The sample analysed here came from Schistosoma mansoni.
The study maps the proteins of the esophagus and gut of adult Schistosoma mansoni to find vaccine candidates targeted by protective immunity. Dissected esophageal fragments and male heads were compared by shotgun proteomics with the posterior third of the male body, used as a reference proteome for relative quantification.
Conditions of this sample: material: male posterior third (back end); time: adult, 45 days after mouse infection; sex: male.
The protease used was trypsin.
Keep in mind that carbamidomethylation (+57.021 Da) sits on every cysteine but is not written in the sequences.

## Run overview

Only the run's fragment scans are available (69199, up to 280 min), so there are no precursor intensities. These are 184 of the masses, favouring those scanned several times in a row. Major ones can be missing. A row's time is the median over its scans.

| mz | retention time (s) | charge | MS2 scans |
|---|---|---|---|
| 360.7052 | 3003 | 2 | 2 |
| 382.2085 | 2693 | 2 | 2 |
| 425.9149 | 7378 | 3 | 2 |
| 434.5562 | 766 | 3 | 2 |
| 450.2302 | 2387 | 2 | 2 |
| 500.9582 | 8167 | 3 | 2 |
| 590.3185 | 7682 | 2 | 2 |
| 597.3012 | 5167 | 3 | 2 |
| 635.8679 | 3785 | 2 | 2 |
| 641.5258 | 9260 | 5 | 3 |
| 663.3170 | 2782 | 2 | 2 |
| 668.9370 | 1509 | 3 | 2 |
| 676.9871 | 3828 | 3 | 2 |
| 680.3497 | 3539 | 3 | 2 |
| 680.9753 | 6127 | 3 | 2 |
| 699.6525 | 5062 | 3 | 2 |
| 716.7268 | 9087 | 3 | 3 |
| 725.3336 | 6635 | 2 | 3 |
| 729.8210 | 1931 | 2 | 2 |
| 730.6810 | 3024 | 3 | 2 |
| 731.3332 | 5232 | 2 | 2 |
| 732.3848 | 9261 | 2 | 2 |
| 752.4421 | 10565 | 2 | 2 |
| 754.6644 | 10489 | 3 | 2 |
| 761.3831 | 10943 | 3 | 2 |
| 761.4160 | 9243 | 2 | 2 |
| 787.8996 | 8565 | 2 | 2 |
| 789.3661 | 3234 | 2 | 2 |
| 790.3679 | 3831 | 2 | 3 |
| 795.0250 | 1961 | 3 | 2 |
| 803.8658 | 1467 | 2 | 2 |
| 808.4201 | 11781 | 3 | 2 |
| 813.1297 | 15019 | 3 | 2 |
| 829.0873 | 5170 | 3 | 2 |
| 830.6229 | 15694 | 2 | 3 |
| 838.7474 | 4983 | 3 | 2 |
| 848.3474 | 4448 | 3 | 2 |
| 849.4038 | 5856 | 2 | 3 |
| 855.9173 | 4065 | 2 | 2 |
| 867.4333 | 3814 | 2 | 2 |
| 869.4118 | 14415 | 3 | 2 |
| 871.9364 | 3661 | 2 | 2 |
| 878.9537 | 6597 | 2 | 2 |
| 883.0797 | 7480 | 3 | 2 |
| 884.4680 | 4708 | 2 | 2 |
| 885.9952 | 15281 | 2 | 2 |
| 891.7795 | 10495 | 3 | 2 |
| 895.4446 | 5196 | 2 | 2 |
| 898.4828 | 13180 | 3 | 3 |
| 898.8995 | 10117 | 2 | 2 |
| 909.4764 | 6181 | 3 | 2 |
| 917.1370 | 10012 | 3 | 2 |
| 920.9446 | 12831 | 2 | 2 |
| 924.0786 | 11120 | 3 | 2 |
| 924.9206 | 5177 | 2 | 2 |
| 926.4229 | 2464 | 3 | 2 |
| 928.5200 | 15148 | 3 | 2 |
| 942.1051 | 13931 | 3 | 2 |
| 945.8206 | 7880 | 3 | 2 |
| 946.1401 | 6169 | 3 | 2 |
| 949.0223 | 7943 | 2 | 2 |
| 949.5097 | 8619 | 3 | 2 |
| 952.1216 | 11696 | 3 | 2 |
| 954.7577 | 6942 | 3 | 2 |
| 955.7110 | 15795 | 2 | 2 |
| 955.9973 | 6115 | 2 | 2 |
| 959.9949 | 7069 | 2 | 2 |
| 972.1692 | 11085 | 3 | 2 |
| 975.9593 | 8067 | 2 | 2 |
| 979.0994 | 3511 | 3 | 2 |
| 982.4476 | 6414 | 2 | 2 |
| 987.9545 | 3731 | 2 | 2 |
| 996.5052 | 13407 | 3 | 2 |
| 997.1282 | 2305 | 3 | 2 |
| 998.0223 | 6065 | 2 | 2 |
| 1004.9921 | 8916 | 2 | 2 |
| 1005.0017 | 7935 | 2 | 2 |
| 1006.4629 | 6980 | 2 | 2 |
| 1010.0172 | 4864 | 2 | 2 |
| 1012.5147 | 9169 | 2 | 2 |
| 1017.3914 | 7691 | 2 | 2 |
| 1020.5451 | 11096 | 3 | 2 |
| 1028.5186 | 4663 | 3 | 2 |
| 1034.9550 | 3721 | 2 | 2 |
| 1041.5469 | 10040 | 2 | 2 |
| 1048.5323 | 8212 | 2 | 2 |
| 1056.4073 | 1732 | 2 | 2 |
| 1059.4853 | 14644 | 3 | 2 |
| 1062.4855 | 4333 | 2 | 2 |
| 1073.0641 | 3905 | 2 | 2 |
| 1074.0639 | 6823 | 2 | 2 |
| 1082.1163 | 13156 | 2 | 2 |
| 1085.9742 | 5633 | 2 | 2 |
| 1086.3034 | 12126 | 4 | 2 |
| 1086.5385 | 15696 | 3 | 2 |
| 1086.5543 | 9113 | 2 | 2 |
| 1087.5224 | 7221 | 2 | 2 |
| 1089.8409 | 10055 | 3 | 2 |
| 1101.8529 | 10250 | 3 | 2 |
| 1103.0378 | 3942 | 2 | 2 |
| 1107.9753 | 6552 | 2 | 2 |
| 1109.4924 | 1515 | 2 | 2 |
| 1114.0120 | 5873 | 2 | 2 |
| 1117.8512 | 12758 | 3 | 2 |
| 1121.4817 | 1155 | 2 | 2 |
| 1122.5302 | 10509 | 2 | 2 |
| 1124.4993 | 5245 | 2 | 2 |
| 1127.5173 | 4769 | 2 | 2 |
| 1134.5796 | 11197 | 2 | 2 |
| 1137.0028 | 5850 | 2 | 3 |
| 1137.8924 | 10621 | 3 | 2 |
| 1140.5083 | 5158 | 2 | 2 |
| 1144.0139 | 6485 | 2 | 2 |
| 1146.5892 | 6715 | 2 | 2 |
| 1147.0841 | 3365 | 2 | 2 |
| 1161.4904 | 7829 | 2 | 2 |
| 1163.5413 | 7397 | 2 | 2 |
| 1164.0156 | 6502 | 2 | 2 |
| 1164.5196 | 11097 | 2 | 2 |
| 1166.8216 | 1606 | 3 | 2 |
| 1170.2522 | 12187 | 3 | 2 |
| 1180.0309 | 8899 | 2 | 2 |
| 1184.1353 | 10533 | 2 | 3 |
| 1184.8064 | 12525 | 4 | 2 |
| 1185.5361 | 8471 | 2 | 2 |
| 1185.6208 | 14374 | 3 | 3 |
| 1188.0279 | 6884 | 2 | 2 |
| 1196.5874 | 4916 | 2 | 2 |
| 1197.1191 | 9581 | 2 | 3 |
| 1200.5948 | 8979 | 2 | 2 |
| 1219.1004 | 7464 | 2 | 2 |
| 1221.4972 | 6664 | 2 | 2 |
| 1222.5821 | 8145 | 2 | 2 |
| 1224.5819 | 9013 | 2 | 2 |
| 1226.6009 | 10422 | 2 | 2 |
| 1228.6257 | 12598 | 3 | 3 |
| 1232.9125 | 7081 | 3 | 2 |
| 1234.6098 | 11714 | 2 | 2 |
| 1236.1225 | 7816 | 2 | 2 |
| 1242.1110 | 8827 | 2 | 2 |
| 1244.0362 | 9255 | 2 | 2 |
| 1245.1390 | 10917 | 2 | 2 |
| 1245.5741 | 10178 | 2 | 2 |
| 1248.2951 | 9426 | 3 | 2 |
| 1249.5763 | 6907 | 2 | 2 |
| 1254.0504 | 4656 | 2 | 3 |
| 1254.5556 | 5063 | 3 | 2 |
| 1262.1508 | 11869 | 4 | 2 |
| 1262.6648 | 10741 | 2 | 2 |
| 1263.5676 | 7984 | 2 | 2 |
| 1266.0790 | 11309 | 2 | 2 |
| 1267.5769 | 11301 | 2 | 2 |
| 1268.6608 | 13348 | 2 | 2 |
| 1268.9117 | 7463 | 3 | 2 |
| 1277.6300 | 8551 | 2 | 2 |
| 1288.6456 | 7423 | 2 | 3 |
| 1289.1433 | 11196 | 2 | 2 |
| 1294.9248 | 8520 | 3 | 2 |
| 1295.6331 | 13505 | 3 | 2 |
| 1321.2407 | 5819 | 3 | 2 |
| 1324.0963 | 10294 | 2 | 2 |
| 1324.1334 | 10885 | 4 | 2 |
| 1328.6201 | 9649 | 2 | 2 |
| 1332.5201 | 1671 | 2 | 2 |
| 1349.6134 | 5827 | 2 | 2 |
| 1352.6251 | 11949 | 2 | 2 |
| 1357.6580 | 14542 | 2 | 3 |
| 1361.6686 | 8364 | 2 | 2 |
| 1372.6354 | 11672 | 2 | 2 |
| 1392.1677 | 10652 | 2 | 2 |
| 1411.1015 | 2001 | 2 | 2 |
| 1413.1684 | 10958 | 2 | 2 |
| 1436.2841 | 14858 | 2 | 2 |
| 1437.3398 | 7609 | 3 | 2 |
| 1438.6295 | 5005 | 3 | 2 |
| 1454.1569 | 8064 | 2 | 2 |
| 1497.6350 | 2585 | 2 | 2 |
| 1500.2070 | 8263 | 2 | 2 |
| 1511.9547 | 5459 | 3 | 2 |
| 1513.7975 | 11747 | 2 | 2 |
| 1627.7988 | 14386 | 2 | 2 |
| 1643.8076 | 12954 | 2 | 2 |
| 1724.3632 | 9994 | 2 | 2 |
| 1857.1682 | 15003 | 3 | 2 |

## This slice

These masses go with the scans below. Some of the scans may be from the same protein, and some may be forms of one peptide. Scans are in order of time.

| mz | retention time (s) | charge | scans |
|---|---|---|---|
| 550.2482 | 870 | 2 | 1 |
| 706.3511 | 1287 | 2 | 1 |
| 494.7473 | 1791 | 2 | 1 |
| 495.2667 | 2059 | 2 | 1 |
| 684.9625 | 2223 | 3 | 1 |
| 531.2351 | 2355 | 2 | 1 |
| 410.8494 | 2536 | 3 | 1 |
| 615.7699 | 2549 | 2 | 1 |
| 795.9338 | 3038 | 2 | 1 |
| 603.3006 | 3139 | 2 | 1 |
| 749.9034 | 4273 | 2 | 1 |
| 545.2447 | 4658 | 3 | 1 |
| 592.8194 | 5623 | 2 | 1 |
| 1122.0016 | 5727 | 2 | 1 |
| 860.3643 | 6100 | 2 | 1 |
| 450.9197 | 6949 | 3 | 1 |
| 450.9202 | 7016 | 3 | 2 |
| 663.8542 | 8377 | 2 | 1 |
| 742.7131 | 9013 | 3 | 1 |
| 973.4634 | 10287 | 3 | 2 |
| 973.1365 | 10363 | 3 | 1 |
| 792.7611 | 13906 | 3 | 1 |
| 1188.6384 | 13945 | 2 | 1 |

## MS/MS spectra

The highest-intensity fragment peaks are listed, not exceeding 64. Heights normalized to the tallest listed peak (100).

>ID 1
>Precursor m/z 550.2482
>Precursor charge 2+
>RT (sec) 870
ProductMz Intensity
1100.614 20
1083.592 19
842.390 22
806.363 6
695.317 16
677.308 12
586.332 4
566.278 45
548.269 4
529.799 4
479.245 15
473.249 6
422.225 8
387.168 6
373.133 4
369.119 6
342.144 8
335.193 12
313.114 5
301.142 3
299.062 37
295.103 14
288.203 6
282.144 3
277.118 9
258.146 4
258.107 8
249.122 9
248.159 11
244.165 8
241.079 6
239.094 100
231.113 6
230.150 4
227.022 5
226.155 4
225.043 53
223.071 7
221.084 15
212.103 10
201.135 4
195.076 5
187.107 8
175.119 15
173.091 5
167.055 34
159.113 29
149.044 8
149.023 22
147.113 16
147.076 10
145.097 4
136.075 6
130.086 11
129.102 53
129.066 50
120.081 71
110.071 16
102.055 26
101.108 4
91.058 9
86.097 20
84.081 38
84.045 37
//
First choice: EQFESGSSTK
Reliability: 99%
Ion assignments:
120.081 → Imm-F
129.102 → y1-H2O
566.278 → y6
84.081 → Imm-K-NH3
84.045 → Imm-E-H2O
102.055 → a1
842.390 → y8
695.317 → y7
147.113 → y1
479.245 → y5
335.193 → y3
677.308 → y7-H2O
248.159 → y2
130.086 → y1-NH3
258.107 → b2
422.225 → y4
241.079 → b2-NH3
387.168 → b3-H2O
548.269 → y6-H2O
101.108 → Imm-K
230.150 → y2-H2O

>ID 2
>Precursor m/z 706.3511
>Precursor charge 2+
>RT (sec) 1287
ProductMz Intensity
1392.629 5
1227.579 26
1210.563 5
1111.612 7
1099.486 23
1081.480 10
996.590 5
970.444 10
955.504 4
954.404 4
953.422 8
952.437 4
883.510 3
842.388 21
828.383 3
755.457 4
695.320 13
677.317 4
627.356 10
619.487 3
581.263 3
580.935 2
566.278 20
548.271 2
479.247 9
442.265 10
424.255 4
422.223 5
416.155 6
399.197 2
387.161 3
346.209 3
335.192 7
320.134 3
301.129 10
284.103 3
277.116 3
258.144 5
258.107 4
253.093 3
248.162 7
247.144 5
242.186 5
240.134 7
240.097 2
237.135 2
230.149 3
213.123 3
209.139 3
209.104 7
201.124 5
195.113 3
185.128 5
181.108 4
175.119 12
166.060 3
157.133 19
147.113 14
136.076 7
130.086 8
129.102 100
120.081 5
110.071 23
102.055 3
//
Relative to scan 1, this peptide measures about 312.21 Da heavier. The peaks in common include that scan's y1, y2, y3, y4, y5, y6, y7 and y8.
First choice: ALKEQFESGSSTK
Reliability: 90%
Ion assignments:
129.102 → y1-H2O
1227.579 → y11
1099.486 → y10
842.388 → y8
566.278 → y6
157.133 → a2
147.113 → y1
695.320 → y7
1081.480 → y10-H2O
970.444 → y9
442.265 → b4
479.247 → y5
953.422 → y9-NH3
130.086 → y1-NH3
240.134 → KE-H2O internal
335.192 → y3
248.162 → y2
120.081 → Imm-F
258.144 → KE internal
185.128 → b2
242.186 → LK internal
1210.563 → y11-NH3
422.223 → y4
424.255 → b4-H2O
258.107 → EQ internal
952.437 → y9-H2O
102.055 → Imm-E
230.149 → y2-H2O
277.116 → FE internal
240.097 → EQ-H2O internal
548.271 → y6-H2O
Likely co-fragmented peptide: YHDLQKPLNQR, 2+, precursor 706.37. Ions: y1 175.119, b2 301.129, b3 416.155, y5 627.356, y7 883.510, y8 996.590

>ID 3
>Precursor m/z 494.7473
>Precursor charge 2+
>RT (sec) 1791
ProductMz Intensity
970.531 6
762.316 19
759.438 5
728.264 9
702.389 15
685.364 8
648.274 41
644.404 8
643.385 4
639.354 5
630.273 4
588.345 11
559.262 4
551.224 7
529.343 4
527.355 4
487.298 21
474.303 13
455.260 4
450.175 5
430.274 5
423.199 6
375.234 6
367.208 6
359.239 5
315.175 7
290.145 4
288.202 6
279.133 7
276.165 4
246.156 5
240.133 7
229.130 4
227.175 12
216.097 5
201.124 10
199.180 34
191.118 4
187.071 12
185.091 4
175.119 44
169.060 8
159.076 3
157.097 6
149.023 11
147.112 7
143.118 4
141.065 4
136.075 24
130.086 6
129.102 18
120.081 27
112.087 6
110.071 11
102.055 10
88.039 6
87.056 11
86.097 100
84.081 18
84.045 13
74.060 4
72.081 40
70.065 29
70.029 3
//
First choice: LLNPTCDR
Reliability: 99%
Ion assignments:
86.097 → Imm-L/I
175.119 → y1
648.274 → y5
199.180 → a2
70.065 → Imm-P
762.316 → y6
227.175 → b2
87.056 → Imm-N
551.224 → y4
112.087 → Imm-R-NH3
88.039 → Imm-D
450.175 → y3
74.060 → Imm-T
290.145 → y2
Likely co-fragmented peptide: EGVNTGALAR, 2+, precursor 494.26. Ions: b2 187.071, y2 246.156, y3 359.239, y4 430.274, y5 487.298, y6 588.345, y7 702.389

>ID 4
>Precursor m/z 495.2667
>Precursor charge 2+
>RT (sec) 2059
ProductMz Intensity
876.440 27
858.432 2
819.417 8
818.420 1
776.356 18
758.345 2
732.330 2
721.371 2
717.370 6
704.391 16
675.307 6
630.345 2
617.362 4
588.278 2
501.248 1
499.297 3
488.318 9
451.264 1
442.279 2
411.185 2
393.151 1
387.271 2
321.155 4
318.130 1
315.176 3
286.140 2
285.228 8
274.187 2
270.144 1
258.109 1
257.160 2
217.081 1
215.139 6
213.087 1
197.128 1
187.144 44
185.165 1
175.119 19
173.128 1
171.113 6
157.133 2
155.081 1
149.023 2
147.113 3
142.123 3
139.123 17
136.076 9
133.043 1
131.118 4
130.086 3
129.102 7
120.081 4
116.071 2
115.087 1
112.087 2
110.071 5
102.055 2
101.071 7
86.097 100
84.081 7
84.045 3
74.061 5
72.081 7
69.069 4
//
First choice: IGDSETIVR
Reliability: 99%
Ion assignments:
86.097 → Imm-L/I
876.440 → y8
175.119 → y1
704.391 → y6
488.318 → y4
819.417 → y7
72.081 → Imm-V
171.113 → b2
74.061 → Imm-T
617.362 → y5
84.045 → Imm-E-H2O
102.055 → Imm-E
257.160 → y2-NH3
858.432 → y8-H2O
274.187 → y2
112.087 → Imm-R-NH3
387.271 → y3
286.140 → b3
217.081 → SE internal
318.130 → SET internal
Likely co-fragmented peptide: TITSSYYR, 2+, precursor 495.75. Ions: b2 215.139, y3 501.248, y4 588.278, y5 675.307, y6 776.356

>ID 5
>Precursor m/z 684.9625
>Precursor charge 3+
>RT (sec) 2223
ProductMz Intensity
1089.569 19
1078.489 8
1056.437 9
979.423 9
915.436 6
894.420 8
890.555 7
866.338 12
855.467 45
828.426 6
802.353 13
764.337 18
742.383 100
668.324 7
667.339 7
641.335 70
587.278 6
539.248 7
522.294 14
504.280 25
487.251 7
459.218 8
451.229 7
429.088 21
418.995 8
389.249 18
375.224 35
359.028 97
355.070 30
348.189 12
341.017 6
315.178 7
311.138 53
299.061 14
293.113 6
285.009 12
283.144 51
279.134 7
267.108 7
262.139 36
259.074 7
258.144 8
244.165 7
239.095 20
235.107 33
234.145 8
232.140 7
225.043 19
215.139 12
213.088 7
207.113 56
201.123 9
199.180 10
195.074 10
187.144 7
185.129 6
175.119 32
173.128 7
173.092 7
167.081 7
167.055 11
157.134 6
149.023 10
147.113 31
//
First choice: EM[Oxidation]GNIHEGLYECQQNSK
Reliability: 90%
Ion assignments:
147.113 → y1
764.337 → y6
866.338 → b8-H2O
348.189 → y3
1056.437 → y8
979.423 → b9-H2O
234.145 → y2
459.218 → y4-NH3
213.088 → b2-CH4SO
259.074 → b2-H2O
587.278 → y5-NH3

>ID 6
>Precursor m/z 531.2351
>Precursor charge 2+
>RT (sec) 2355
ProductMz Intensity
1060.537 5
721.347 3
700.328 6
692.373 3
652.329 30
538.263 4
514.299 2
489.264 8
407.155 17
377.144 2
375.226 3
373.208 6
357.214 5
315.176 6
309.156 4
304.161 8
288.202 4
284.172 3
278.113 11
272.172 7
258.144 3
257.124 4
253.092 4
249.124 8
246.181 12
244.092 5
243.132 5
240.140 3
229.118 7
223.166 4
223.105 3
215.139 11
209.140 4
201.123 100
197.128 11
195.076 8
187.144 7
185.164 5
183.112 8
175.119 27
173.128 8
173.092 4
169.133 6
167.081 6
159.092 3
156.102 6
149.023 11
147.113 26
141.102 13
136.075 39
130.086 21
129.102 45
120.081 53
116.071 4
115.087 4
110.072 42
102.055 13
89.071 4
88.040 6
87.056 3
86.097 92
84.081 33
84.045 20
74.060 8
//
First choice: EM[Oxidation]DNFYVK
Reliability: 85%
Next best: something unlisted, probability 15%
Ion assignments:
120.081 → Imm-F
129.102 → y1-H2O
136.075 → Imm-Y
84.081 → Imm-K-NH3
147.113 → y1
130.086 → y1-NH3
84.045 → Imm-E-H2O
102.055 → a1
246.181 → y2
88.040 → Imm-D
87.056 → Imm-N

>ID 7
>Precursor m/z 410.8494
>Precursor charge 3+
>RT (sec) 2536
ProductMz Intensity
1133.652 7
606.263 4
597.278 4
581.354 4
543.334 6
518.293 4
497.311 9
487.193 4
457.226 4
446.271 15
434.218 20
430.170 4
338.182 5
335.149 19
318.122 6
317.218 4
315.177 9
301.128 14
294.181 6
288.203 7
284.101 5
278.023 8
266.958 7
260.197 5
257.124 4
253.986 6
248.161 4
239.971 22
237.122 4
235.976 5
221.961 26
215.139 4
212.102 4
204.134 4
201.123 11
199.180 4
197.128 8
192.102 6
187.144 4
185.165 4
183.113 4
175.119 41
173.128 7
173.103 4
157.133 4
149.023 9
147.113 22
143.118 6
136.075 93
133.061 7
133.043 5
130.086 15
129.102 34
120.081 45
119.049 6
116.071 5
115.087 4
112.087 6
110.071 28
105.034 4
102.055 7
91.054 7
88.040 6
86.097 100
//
First choice: YHEGFYVCR
Reliability: 99%
Ion assignments:
136.075 → Imm-Y
120.081 → Imm-F
175.119 → y1
110.071 → Imm-H
434.218 → y3
335.149 → y2
301.128 → b2
102.055 → Imm-E
112.087 → Imm-R-NH3
318.122 → y2-NH3
133.043 → Imm-C(cam)
597.278 → y4
487.193 → b4
430.170 → b3

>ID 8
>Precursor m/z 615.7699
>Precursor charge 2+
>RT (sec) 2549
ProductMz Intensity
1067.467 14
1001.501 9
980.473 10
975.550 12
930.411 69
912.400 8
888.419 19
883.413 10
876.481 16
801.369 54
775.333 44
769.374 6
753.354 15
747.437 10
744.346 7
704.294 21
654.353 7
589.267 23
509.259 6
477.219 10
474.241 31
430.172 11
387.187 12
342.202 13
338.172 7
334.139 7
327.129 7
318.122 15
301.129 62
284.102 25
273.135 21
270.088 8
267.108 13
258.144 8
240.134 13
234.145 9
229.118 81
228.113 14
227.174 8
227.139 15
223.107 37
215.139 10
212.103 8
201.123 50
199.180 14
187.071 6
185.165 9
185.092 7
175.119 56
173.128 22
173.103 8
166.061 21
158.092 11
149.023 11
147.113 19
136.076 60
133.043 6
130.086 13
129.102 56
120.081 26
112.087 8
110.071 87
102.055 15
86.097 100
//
Same neutral mass as scan 7, at another charge and at about the same time. Recurring here: scan 7's b2, b3 and y1.
First choice: YHEGFYVCR
Reliability: 99%
Ion assignments:
110.071 → Imm-H
930.411 → y7
301.129 → b2
136.076 → Imm-Y
175.119 → y1
801.369 → y6
120.081 → Imm-F
273.135 → a2
102.055 → Imm-E
318.122 → y2-NH3
1067.467 → y8
158.092 → y1-NH3
430.172 → b3
112.087 → Imm-R-NH3
912.400 → y7-H2O
744.346 → y5
334.139 → EGF internal
133.043 → Imm-C(cam)

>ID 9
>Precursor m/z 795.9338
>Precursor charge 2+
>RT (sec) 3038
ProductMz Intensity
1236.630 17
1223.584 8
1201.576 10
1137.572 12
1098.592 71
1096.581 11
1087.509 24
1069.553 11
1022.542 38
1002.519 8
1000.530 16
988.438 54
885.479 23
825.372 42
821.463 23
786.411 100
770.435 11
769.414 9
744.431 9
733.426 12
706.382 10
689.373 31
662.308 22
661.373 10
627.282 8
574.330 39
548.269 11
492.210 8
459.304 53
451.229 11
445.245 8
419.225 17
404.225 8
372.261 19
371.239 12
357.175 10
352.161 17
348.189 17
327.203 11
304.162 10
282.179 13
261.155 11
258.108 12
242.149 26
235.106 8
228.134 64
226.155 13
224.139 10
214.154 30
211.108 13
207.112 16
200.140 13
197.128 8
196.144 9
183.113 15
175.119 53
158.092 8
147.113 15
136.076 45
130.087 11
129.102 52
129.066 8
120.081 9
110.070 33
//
First choice: QIIVDHVPDDGVKR
Reliability: 99%
Ion assignments:
786.411 → y7
459.304 → y4
175.119 → y1
574.330 → y5
1022.542 → y9
110.070 → Imm-H
214.154 → a2
242.149 → b2
885.479 → y8
1236.630 → y11
352.161 → VDH internal
1137.572 → y10
451.229 → VDHV internal
224.139 → b2-H2O
706.382 → b6
158.092 → y1-NH3

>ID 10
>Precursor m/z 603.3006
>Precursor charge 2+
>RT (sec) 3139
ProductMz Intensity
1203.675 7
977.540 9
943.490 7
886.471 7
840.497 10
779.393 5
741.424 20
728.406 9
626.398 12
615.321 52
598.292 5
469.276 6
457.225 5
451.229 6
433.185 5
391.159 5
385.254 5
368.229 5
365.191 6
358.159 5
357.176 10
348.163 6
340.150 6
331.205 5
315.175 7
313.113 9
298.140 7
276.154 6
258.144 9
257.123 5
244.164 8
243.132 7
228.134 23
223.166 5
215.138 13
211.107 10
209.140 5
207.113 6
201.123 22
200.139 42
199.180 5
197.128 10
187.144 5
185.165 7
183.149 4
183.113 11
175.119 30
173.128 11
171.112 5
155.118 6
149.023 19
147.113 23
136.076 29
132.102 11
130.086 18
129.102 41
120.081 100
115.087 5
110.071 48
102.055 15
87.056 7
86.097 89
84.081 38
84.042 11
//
First choice: FN[Deamidated]GGTLPTGANR
Reliability: 75%
Next best: something unlisted, probability 25%
Ion assignments:
120.081 → Imm-F
86.097 → Imm-L/I
615.321 → y6
175.119 → y1
728.406 → y7
943.490 → y10
886.471 → y9
87.056 → Imm-N
598.292 → y6-NH3

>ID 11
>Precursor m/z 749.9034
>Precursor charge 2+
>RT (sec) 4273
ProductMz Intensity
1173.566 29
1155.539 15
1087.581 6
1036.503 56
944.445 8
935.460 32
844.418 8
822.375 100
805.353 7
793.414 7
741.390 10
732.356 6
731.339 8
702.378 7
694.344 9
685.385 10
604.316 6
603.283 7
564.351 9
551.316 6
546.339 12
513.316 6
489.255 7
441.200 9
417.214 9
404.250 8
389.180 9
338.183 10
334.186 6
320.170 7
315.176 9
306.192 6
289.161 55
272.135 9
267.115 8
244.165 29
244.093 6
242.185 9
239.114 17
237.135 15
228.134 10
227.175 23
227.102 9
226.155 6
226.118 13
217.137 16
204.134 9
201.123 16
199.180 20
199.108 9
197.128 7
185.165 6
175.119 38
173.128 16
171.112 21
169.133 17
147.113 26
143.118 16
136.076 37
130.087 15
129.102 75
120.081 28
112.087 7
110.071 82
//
First choice: LLVHTIPTGYDNR
Reliability: 99%
Ion assignments:
822.375 → y7
110.071 → Imm-H
1036.503 → y9
289.161 → y2
175.119 → y1
136.076 → Imm-Y
935.460 → y8
1173.566 → y10
227.175 → b2
171.112 → PT-CO internal
199.180 → a2
239.114 → HT internal
237.135 → VH internal
546.339 → b5-H2O
338.183 → VHT internal
741.390 → prec-NH3 2+
564.351 → b5
272.135 → y2-NH3
199.108 → PT internal
112.087 → Imm-R-NH3
320.170 → VHT-H2O internal
805.353 → y7-NH3

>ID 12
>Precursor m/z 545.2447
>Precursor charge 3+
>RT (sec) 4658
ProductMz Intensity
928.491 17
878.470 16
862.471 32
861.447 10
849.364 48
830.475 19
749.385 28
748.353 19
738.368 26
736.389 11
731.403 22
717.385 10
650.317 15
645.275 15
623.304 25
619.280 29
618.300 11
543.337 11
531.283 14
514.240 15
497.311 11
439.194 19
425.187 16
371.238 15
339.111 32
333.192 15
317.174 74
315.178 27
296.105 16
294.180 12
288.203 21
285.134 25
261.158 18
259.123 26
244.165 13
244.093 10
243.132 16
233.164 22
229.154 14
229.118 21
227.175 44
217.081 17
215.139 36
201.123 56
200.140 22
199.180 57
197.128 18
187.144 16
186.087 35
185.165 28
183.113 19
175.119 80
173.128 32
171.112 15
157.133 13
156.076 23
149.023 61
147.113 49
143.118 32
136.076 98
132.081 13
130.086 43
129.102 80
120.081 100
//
First choice: WANANDITEFHCR
Reliability: 90%
Ion assignments:
120.081 → Imm-F
175.119 → y1
849.364 → y6
619.280 → y4
425.187 → y6 2+

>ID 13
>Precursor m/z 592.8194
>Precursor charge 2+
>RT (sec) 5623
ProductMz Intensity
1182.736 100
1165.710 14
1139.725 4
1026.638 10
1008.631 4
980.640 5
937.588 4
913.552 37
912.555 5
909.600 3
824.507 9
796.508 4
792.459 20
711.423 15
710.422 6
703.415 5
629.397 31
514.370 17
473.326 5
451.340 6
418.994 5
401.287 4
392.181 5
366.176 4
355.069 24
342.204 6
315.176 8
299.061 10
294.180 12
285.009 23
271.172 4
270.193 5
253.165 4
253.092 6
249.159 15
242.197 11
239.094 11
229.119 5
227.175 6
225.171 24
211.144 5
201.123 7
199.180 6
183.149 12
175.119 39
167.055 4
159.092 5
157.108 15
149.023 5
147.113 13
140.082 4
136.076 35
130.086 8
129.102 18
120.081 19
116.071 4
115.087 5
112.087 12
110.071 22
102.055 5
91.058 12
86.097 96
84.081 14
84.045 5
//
First choice: SPHDLLLDFK
Reliability: 60%
Next best: something unlisted, probability 40%
Ion assignments:
86.097 → Imm-L/I
110.071 → Imm-H
120.081 → Imm-F
129.102 → y1-H2O
84.081 → Imm-K-NH3
147.113 → y1
294.180 → y2
130.086 → y1-NH3
342.204 → DLL internal
392.181 → y3-NH3
366.176 → HDL internal

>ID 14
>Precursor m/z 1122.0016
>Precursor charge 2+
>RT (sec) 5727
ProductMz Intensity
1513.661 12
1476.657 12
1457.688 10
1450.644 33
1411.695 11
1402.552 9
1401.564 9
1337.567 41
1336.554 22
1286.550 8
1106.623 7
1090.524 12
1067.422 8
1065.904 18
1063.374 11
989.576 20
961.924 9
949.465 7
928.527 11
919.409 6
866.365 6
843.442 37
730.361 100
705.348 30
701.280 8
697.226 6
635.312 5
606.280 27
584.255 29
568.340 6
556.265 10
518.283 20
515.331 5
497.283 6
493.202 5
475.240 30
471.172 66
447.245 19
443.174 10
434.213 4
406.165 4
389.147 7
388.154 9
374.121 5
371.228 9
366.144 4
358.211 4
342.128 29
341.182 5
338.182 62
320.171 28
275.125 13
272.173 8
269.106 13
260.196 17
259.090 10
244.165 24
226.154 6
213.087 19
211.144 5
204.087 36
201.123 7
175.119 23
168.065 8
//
First choice: SIHHMVCM[Oxidation]CLDIPDEEIK
Reliability: 99%
Ion assignments:
730.361 → y6
471.172 → PDEE internal
338.182 → b3
843.442 → y7
705.348 → b6
475.240 → b4
584.255 → PDEEI internal
342.128 → PDE internal
320.171 → b3-H2O
606.280 → b5
1336.554 → b11-CH4SO
518.283 → y4
447.245 → a4
260.196 → y2
371.228 → y3-H2O
389.147 → CLD internal
201.123 → b2
374.121 → DEE internal
406.165 → HHM internal

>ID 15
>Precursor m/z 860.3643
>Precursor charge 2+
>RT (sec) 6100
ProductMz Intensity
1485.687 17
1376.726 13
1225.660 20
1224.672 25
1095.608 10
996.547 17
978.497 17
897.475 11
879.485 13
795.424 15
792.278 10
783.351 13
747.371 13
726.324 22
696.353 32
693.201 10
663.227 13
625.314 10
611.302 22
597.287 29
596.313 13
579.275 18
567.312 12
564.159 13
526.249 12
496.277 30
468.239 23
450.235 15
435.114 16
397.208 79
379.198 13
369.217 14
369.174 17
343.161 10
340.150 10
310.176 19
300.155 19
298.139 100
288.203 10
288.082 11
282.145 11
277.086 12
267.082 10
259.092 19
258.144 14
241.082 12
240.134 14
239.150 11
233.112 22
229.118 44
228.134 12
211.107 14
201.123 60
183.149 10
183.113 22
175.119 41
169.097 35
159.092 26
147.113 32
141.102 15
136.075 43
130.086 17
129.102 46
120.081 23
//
First choice: EVAPAEVVDDGM[Oxidation]EEVD
Reliability: 99%
Ion assignments:
298.139 → PAE internal
397.208 → b4
201.123 → a2
229.118 → b2
696.353 → b7
496.277 → PAEVV internal
597.287 → b6
468.239 → b5
611.302 → PAEVVD internal
233.112 → y2
300.155 → b3
579.275 → b6-H2O
369.174 → APAE internal
435.114 → DDGM[Oxidation] internal
795.424 → b8
450.235 → b5-H2O
240.134 → APA internal
211.107 → b2-H2O
379.198 → b4-H2O
288.082 → DDG internal
282.145 → b3-H2O
792.278 → y7-H2O

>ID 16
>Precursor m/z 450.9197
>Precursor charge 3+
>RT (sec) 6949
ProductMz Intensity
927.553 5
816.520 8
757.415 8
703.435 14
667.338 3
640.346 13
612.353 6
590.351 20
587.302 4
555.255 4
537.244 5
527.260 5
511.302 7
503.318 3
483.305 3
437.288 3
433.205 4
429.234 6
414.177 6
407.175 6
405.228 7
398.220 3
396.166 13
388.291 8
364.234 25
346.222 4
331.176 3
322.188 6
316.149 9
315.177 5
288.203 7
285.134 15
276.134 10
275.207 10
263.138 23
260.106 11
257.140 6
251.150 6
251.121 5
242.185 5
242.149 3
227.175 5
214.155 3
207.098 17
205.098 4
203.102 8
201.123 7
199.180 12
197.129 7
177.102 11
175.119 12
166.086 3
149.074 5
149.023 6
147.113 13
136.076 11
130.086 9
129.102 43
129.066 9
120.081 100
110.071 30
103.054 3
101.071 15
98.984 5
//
First choice: AGFMQIISDIKK
Reliability: 99%
Ion assignments:
120.081 → Imm-F
129.102 → y1-H2O
590.351 → y5
101.071 → a2
703.435 → y6
147.113 → y1
275.207 → y2
276.134 → b3
129.066 → b2
130.086 → y1-NH3
316.149 → ISD internal
816.520 → y7
388.291 → y3
407.175 → b4
429.234 → IISD internal
927.553 → y8-NH3
503.318 → y4

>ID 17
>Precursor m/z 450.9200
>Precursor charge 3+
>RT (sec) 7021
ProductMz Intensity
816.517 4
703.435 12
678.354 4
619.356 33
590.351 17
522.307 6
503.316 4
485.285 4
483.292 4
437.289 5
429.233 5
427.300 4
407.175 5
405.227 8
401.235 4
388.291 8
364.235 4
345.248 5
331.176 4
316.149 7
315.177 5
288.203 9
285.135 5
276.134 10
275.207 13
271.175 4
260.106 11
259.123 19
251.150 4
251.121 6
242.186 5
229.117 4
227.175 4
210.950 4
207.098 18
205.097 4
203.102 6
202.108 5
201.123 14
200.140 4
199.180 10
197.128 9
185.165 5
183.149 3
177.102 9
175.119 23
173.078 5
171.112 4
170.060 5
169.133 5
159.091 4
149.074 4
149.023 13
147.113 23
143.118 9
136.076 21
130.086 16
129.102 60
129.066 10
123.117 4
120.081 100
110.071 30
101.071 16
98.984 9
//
Same precursor as scan 16. The peaks in common include scan 16's b4, y1, y2, y3, y4, y5, y6 and y7.
First choice: AGFMQIISDIKK
Reliability: 99%
Ion assignments:
120.081 → Imm-F
129.102 → y1-H2O
147.113 → y1
590.351 → y5
130.086 → y1-NH3
101.071 → a2
275.207 → y2
703.435 → y6
276.134 → b3
129.066 → b2
388.291 → y3
316.149 → ISD internal
429.233 → IISD internal
407.175 → b4
816.517 → y7
503.316 → y4

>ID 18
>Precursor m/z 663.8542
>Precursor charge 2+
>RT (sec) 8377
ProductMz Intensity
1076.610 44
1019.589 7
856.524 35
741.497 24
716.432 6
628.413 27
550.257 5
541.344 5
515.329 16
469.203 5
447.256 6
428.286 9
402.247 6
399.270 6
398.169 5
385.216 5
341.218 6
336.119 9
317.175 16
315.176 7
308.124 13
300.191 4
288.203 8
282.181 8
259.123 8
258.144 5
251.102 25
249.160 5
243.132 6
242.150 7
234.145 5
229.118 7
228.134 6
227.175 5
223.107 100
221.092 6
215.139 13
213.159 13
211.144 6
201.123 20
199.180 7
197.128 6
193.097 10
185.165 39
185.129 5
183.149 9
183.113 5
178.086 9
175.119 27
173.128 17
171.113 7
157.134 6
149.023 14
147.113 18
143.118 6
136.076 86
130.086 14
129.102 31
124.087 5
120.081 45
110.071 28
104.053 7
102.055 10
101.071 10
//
First choice: SYGYDIIINLR
Reliability: 99%
Ion assignments:
223.107 → a2
136.076 → Imm-Y
1076.610 → y9
856.524 → y7
175.119 → y1
628.413 → y5
251.102 → b2
741.497 → y6
201.123 → DI-CO internal
515.329 → y4
308.124 → b3
193.097 → YG-CO internal
336.119 → GYD internal
288.203 → y2
1019.589 → y8
229.118 → DI internal
199.180 → II-CO internal
341.218 → IIN internal
228.134 → IN internal
402.247 → y3
221.092 → YG internal
227.175 → II internal
385.216 → y3-NH3

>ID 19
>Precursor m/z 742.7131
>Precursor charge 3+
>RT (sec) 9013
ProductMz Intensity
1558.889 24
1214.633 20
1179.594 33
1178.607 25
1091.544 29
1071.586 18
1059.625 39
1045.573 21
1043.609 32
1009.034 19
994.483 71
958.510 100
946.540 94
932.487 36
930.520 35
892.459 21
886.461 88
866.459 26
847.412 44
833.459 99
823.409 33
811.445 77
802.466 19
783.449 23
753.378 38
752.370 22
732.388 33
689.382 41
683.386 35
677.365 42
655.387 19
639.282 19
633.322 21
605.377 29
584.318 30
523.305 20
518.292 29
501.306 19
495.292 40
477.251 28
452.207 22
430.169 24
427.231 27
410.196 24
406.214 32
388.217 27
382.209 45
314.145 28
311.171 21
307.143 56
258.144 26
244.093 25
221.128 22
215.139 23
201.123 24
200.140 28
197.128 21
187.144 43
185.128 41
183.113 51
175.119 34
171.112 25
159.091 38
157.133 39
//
First choice: ARPGTTVQFLCELSTITGM[Oxidation]K
Reliability: 90%
Ion assignments:
958.510 → b9
811.445 → b8
689.382 → y7-CH4SO
753.378 → y7
930.520 → a9
683.386 → b7
584.318 → b6
1091.544 → y10-CH4SO
388.217 → y4-CH4SO
866.459 → y8
783.449 → a8
501.306 → y5-CH4SO
802.466 → y8-CH4SO
655.387 → a7
1071.586 → b10

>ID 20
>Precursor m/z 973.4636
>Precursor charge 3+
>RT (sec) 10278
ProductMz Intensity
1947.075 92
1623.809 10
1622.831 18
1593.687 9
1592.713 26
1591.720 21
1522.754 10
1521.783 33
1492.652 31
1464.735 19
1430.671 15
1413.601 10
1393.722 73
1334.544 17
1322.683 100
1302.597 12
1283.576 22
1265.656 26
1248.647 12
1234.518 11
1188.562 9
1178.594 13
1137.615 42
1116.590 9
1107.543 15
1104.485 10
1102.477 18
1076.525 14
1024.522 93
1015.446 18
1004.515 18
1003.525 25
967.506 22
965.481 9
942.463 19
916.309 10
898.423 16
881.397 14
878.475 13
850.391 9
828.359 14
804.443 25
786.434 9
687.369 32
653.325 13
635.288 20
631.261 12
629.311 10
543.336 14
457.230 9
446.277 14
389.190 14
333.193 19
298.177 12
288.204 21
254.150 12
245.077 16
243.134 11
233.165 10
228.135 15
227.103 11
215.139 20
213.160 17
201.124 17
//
First choice: N[Deamidated]GDTLELHCELEKDFIGTGENVIWK
Reliability: 75%
Next best: something unlisted, probability 25%
Ion assignments:
1265.656 → y21 2+
1003.525 → y9
1283.576 → b11
333.193 → y2
828.359 → b14 2+
881.397 → b8
446.277 → y3
631.261 → b6
1116.590 → y10

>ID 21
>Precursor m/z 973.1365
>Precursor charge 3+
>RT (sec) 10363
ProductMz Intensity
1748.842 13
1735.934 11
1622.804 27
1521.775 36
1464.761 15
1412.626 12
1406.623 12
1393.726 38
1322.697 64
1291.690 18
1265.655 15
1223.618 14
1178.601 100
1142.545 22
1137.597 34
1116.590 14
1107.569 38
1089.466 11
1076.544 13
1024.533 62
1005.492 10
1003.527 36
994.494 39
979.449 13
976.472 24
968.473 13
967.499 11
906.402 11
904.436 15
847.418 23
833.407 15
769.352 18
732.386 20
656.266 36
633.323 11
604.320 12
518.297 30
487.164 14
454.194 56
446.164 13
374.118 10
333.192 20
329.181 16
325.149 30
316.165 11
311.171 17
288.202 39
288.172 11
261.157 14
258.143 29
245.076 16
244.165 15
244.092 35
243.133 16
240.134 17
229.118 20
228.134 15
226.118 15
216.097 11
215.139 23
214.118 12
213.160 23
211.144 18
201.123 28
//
First choice: NGDTLELHCELEKDFIGTGENVIWK
Reliability: 60%
Next best: something unlisted, probability 40%
Ion assignments:
1003.527 → y9
333.192 → y2
1265.655 → y21 2+
1116.590 → y10
316.165 → y2-NH3

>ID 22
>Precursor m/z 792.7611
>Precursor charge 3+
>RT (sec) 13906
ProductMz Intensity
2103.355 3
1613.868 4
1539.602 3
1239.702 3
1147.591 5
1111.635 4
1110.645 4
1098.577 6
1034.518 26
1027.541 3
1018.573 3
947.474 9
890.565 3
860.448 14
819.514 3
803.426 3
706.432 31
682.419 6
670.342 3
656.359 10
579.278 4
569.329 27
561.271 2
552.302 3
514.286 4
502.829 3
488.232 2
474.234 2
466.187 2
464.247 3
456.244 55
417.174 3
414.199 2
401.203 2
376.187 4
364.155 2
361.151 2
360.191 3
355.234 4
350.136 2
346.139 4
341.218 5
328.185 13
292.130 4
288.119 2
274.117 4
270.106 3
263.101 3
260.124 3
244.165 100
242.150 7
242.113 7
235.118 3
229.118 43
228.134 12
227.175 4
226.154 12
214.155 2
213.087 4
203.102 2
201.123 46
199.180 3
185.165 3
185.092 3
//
First choice: DLVQLLFDTALLSSGFSLPDPK
Reliability: 99%
Ion assignments:
244.165 → y2
456.244 → b4
201.123 → a2
229.118 → b2
569.329 → b5
1034.518 → y10
860.448 → y8
328.185 → b3
226.154 → y2-H2O
228.134 → VQ internal
656.359 → y6
947.474 → y9
242.150 → QL internal
1098.577 → b10-H2O
682.419 → b6
341.218 → LVQ internal
1147.591 → y11
274.117 → SGF-H2O internal
355.234 → QLL internal
227.175 → LL internal
213.087 → PD internal
292.130 → SGF internal
376.187 → LFD internal
263.101 → FD internal
270.106 → DTA-H2O internal
1027.541 → b9-H2O
803.426 → y7
199.180 → LL-CO internal
185.092 → PD-CO internal
552.302 → b5-NH3
401.203 → DTAL internal
288.119 → DTA internal
214.155 → QL-CO internal
Likely co-fragmented peptide: TTGIVLDSGDGVTHTVPIYEGYALPHAILR, 4+, precursor 792.17. Ions: b2 203.102, b3 260.124, y6 706.432, y7 819.514, y10 1110.645

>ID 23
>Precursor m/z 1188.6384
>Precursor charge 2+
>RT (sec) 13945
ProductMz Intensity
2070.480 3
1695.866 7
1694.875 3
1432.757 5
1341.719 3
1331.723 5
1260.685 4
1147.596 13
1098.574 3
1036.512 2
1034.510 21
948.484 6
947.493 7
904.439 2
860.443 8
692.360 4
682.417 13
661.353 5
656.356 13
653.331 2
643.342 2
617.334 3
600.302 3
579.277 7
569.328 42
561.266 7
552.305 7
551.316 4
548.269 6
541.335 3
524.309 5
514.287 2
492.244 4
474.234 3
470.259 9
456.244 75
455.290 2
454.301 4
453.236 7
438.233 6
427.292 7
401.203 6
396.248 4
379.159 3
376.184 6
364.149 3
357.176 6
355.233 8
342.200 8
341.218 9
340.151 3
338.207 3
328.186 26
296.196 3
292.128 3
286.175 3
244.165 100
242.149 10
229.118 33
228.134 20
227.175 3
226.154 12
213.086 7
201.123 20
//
Same neutral mass as scan 22, in a different charge state. Shared peaks include scan 22's b5, b6, y2, y6, y8, y9, y10 and y11.
First choice: DLVQLLFDTALLSSGFSLPDPK
Reliability: 95%
Ion assignments:
244.165 → y2
456.244 → b4
569.328 → b5
229.118 → b2
328.186 → b3
1034.510 → y10
201.123 → a2
228.134 → VQ internal
656.356 → y6
1147.596 → y11
682.417 → b6
226.154 → y2-H2O
242.149 → QL internal
341.218 → LVQ internal
355.233 → QLL internal
860.443 → y8
947.493 → y9
213.086 → PD internal
552.305 → b5-NH3
438.233 → b4-H2O
401.203 → DTAL internal
376.184 → LFD internal
1331.723 → y13
1432.757 → y14
1260.685 → y12
454.301 → LVQL internal
551.316 → b5-H2O
379.159 → SSGF internal
286.175 → TAL internal
1098.574 → b10-H2O
292.128 → SGF internal
227.175 → LL internal
364.149 → FDT internal
1694.875 → y16
541.335 → a5

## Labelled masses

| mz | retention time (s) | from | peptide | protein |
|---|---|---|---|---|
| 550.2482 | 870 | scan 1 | EQFESGSSTK | Putative heat shock protein (A0A3Q0KHG3) |
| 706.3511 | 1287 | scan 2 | ALKEQFESGSSTK | Putative heat shock protein (A0A3Q0KHG3) |
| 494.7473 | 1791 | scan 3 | LLNPTCDR | Basement membrane-specific heparan sulfate proteoglycan core protein (A0A5K4F322) |
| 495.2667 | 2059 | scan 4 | IGDSETIVR | Basement membrane-specific heparan sulfate proteoglycan core protein (A0A5K4F322) |
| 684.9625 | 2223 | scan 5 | EM[Oxidation]GNIHEGLYECQQNSK | Basement membrane-specific heparan sulfate proteoglycan core protein (A0A5K4F322) |
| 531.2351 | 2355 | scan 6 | EM[Oxidation]DNFYVK | Basement membrane-specific heparan sulfate proteoglycan core protein (A0A5K4F322) |
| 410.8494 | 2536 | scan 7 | YHEGFYVCR | Basement membrane-specific heparan sulfate proteoglycan core protein (A0A5K4F322) |
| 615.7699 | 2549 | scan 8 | YHEGFYVCR | Basement membrane-specific heparan sulfate proteoglycan core protein (A0A5K4F322) |
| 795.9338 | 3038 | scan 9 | QIIVDHVPDDGVKR | Basement membrane-specific heparan sulfate proteoglycan core protein (A0A5K4F322) |
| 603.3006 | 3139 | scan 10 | FN[Deamidated]GGTLPTGANR (uncertain) | Basement membrane-specific heparan sulfate proteoglycan core protein (A0A5K4F322), if the peptide is right |
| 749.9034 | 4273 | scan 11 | LLVHTIPTGYDNR | Basement membrane-specific heparan sulfate proteoglycan core protein (A0A5K4F322) |
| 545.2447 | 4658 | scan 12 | WANANDITEFHCR | Basement membrane-specific heparan sulfate proteoglycan core protein (A0A5K4F322) |
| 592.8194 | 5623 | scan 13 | SPHDLLLDFK (uncertain) | Basement membrane-specific heparan sulfate proteoglycan core protein (A0A5K4F322), if the peptide is right |
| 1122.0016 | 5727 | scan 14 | SIHHMVCM[Oxidation]CLDIPDEEIK | Putative heat shock protein (A0A3Q0KHG3) |
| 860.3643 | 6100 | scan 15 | EVAPAEVVDDGM[Oxidation]EEVD | Putative heat shock protein (A0A3Q0KHG3) |
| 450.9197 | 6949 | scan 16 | AGFMQIISDIKK | Basement membrane-specific heparan sulfate proteoglycan core protein (A0A5K4F322) |
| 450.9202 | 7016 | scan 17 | AGFMQIISDIKK | Basement membrane-specific heparan sulfate proteoglycan core protein (A0A5K4F322) |
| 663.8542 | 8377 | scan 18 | SYGYDIIINLR | Basement membrane-specific heparan sulfate proteoglycan core protein (A0A5K4F322) |
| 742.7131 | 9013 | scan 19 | ARPGTTVQFLCELSTITGM[Oxidation]K | Basement membrane-specific heparan sulfate proteoglycan core protein (A0A5K4F322) |
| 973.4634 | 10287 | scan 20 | N[Deamidated]GDTLELHCELEKDFIGTGENVIWK (uncertain) | Basement membrane-specific heparan sulfate proteoglycan core protein (A0A5K4F322), if the peptide is right |
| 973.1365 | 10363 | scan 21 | NGDTLELHCELEKDFIGTGENVIWK (uncertain) | Basement membrane-specific heparan sulfate proteoglycan core protein (A0A5K4F322), if the peptide is right |
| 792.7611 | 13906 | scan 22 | DLVQLLFDTALLSSGFSLPDPK | Putative heat shock protein (A0A3Q0KHG3) |
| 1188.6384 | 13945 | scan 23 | DLVQLLFDTALLSSGFSLPDPK | Putative heat shock protein (A0A3Q0KHG3) |

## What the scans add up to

- Scans 1, 2, 14, 15, 22 and 23: 5 peptides of Putative heat shock protein (A0A3Q0KHG3). These scans cover residues 632-644, 648-669, 674-691 and 703-718 of its 718 residues.
- Scans 3, 4, 5, 6, 7, 8, 9, 11, 12, 16, 17, 18 and 19: 11 peptides of Basement membrane-specific heparan sulfate proteoglycan core protein (A0A5K4F322). These scans cover residues 367-389, 487-503, 528-540, 594-602, 628-647, 1040-1050, 1082-1094, 1122-1133, 1286-1293 and 1404-1411 of its 6807 residues. Scans 10, 13, 20 and 21 may belong here too.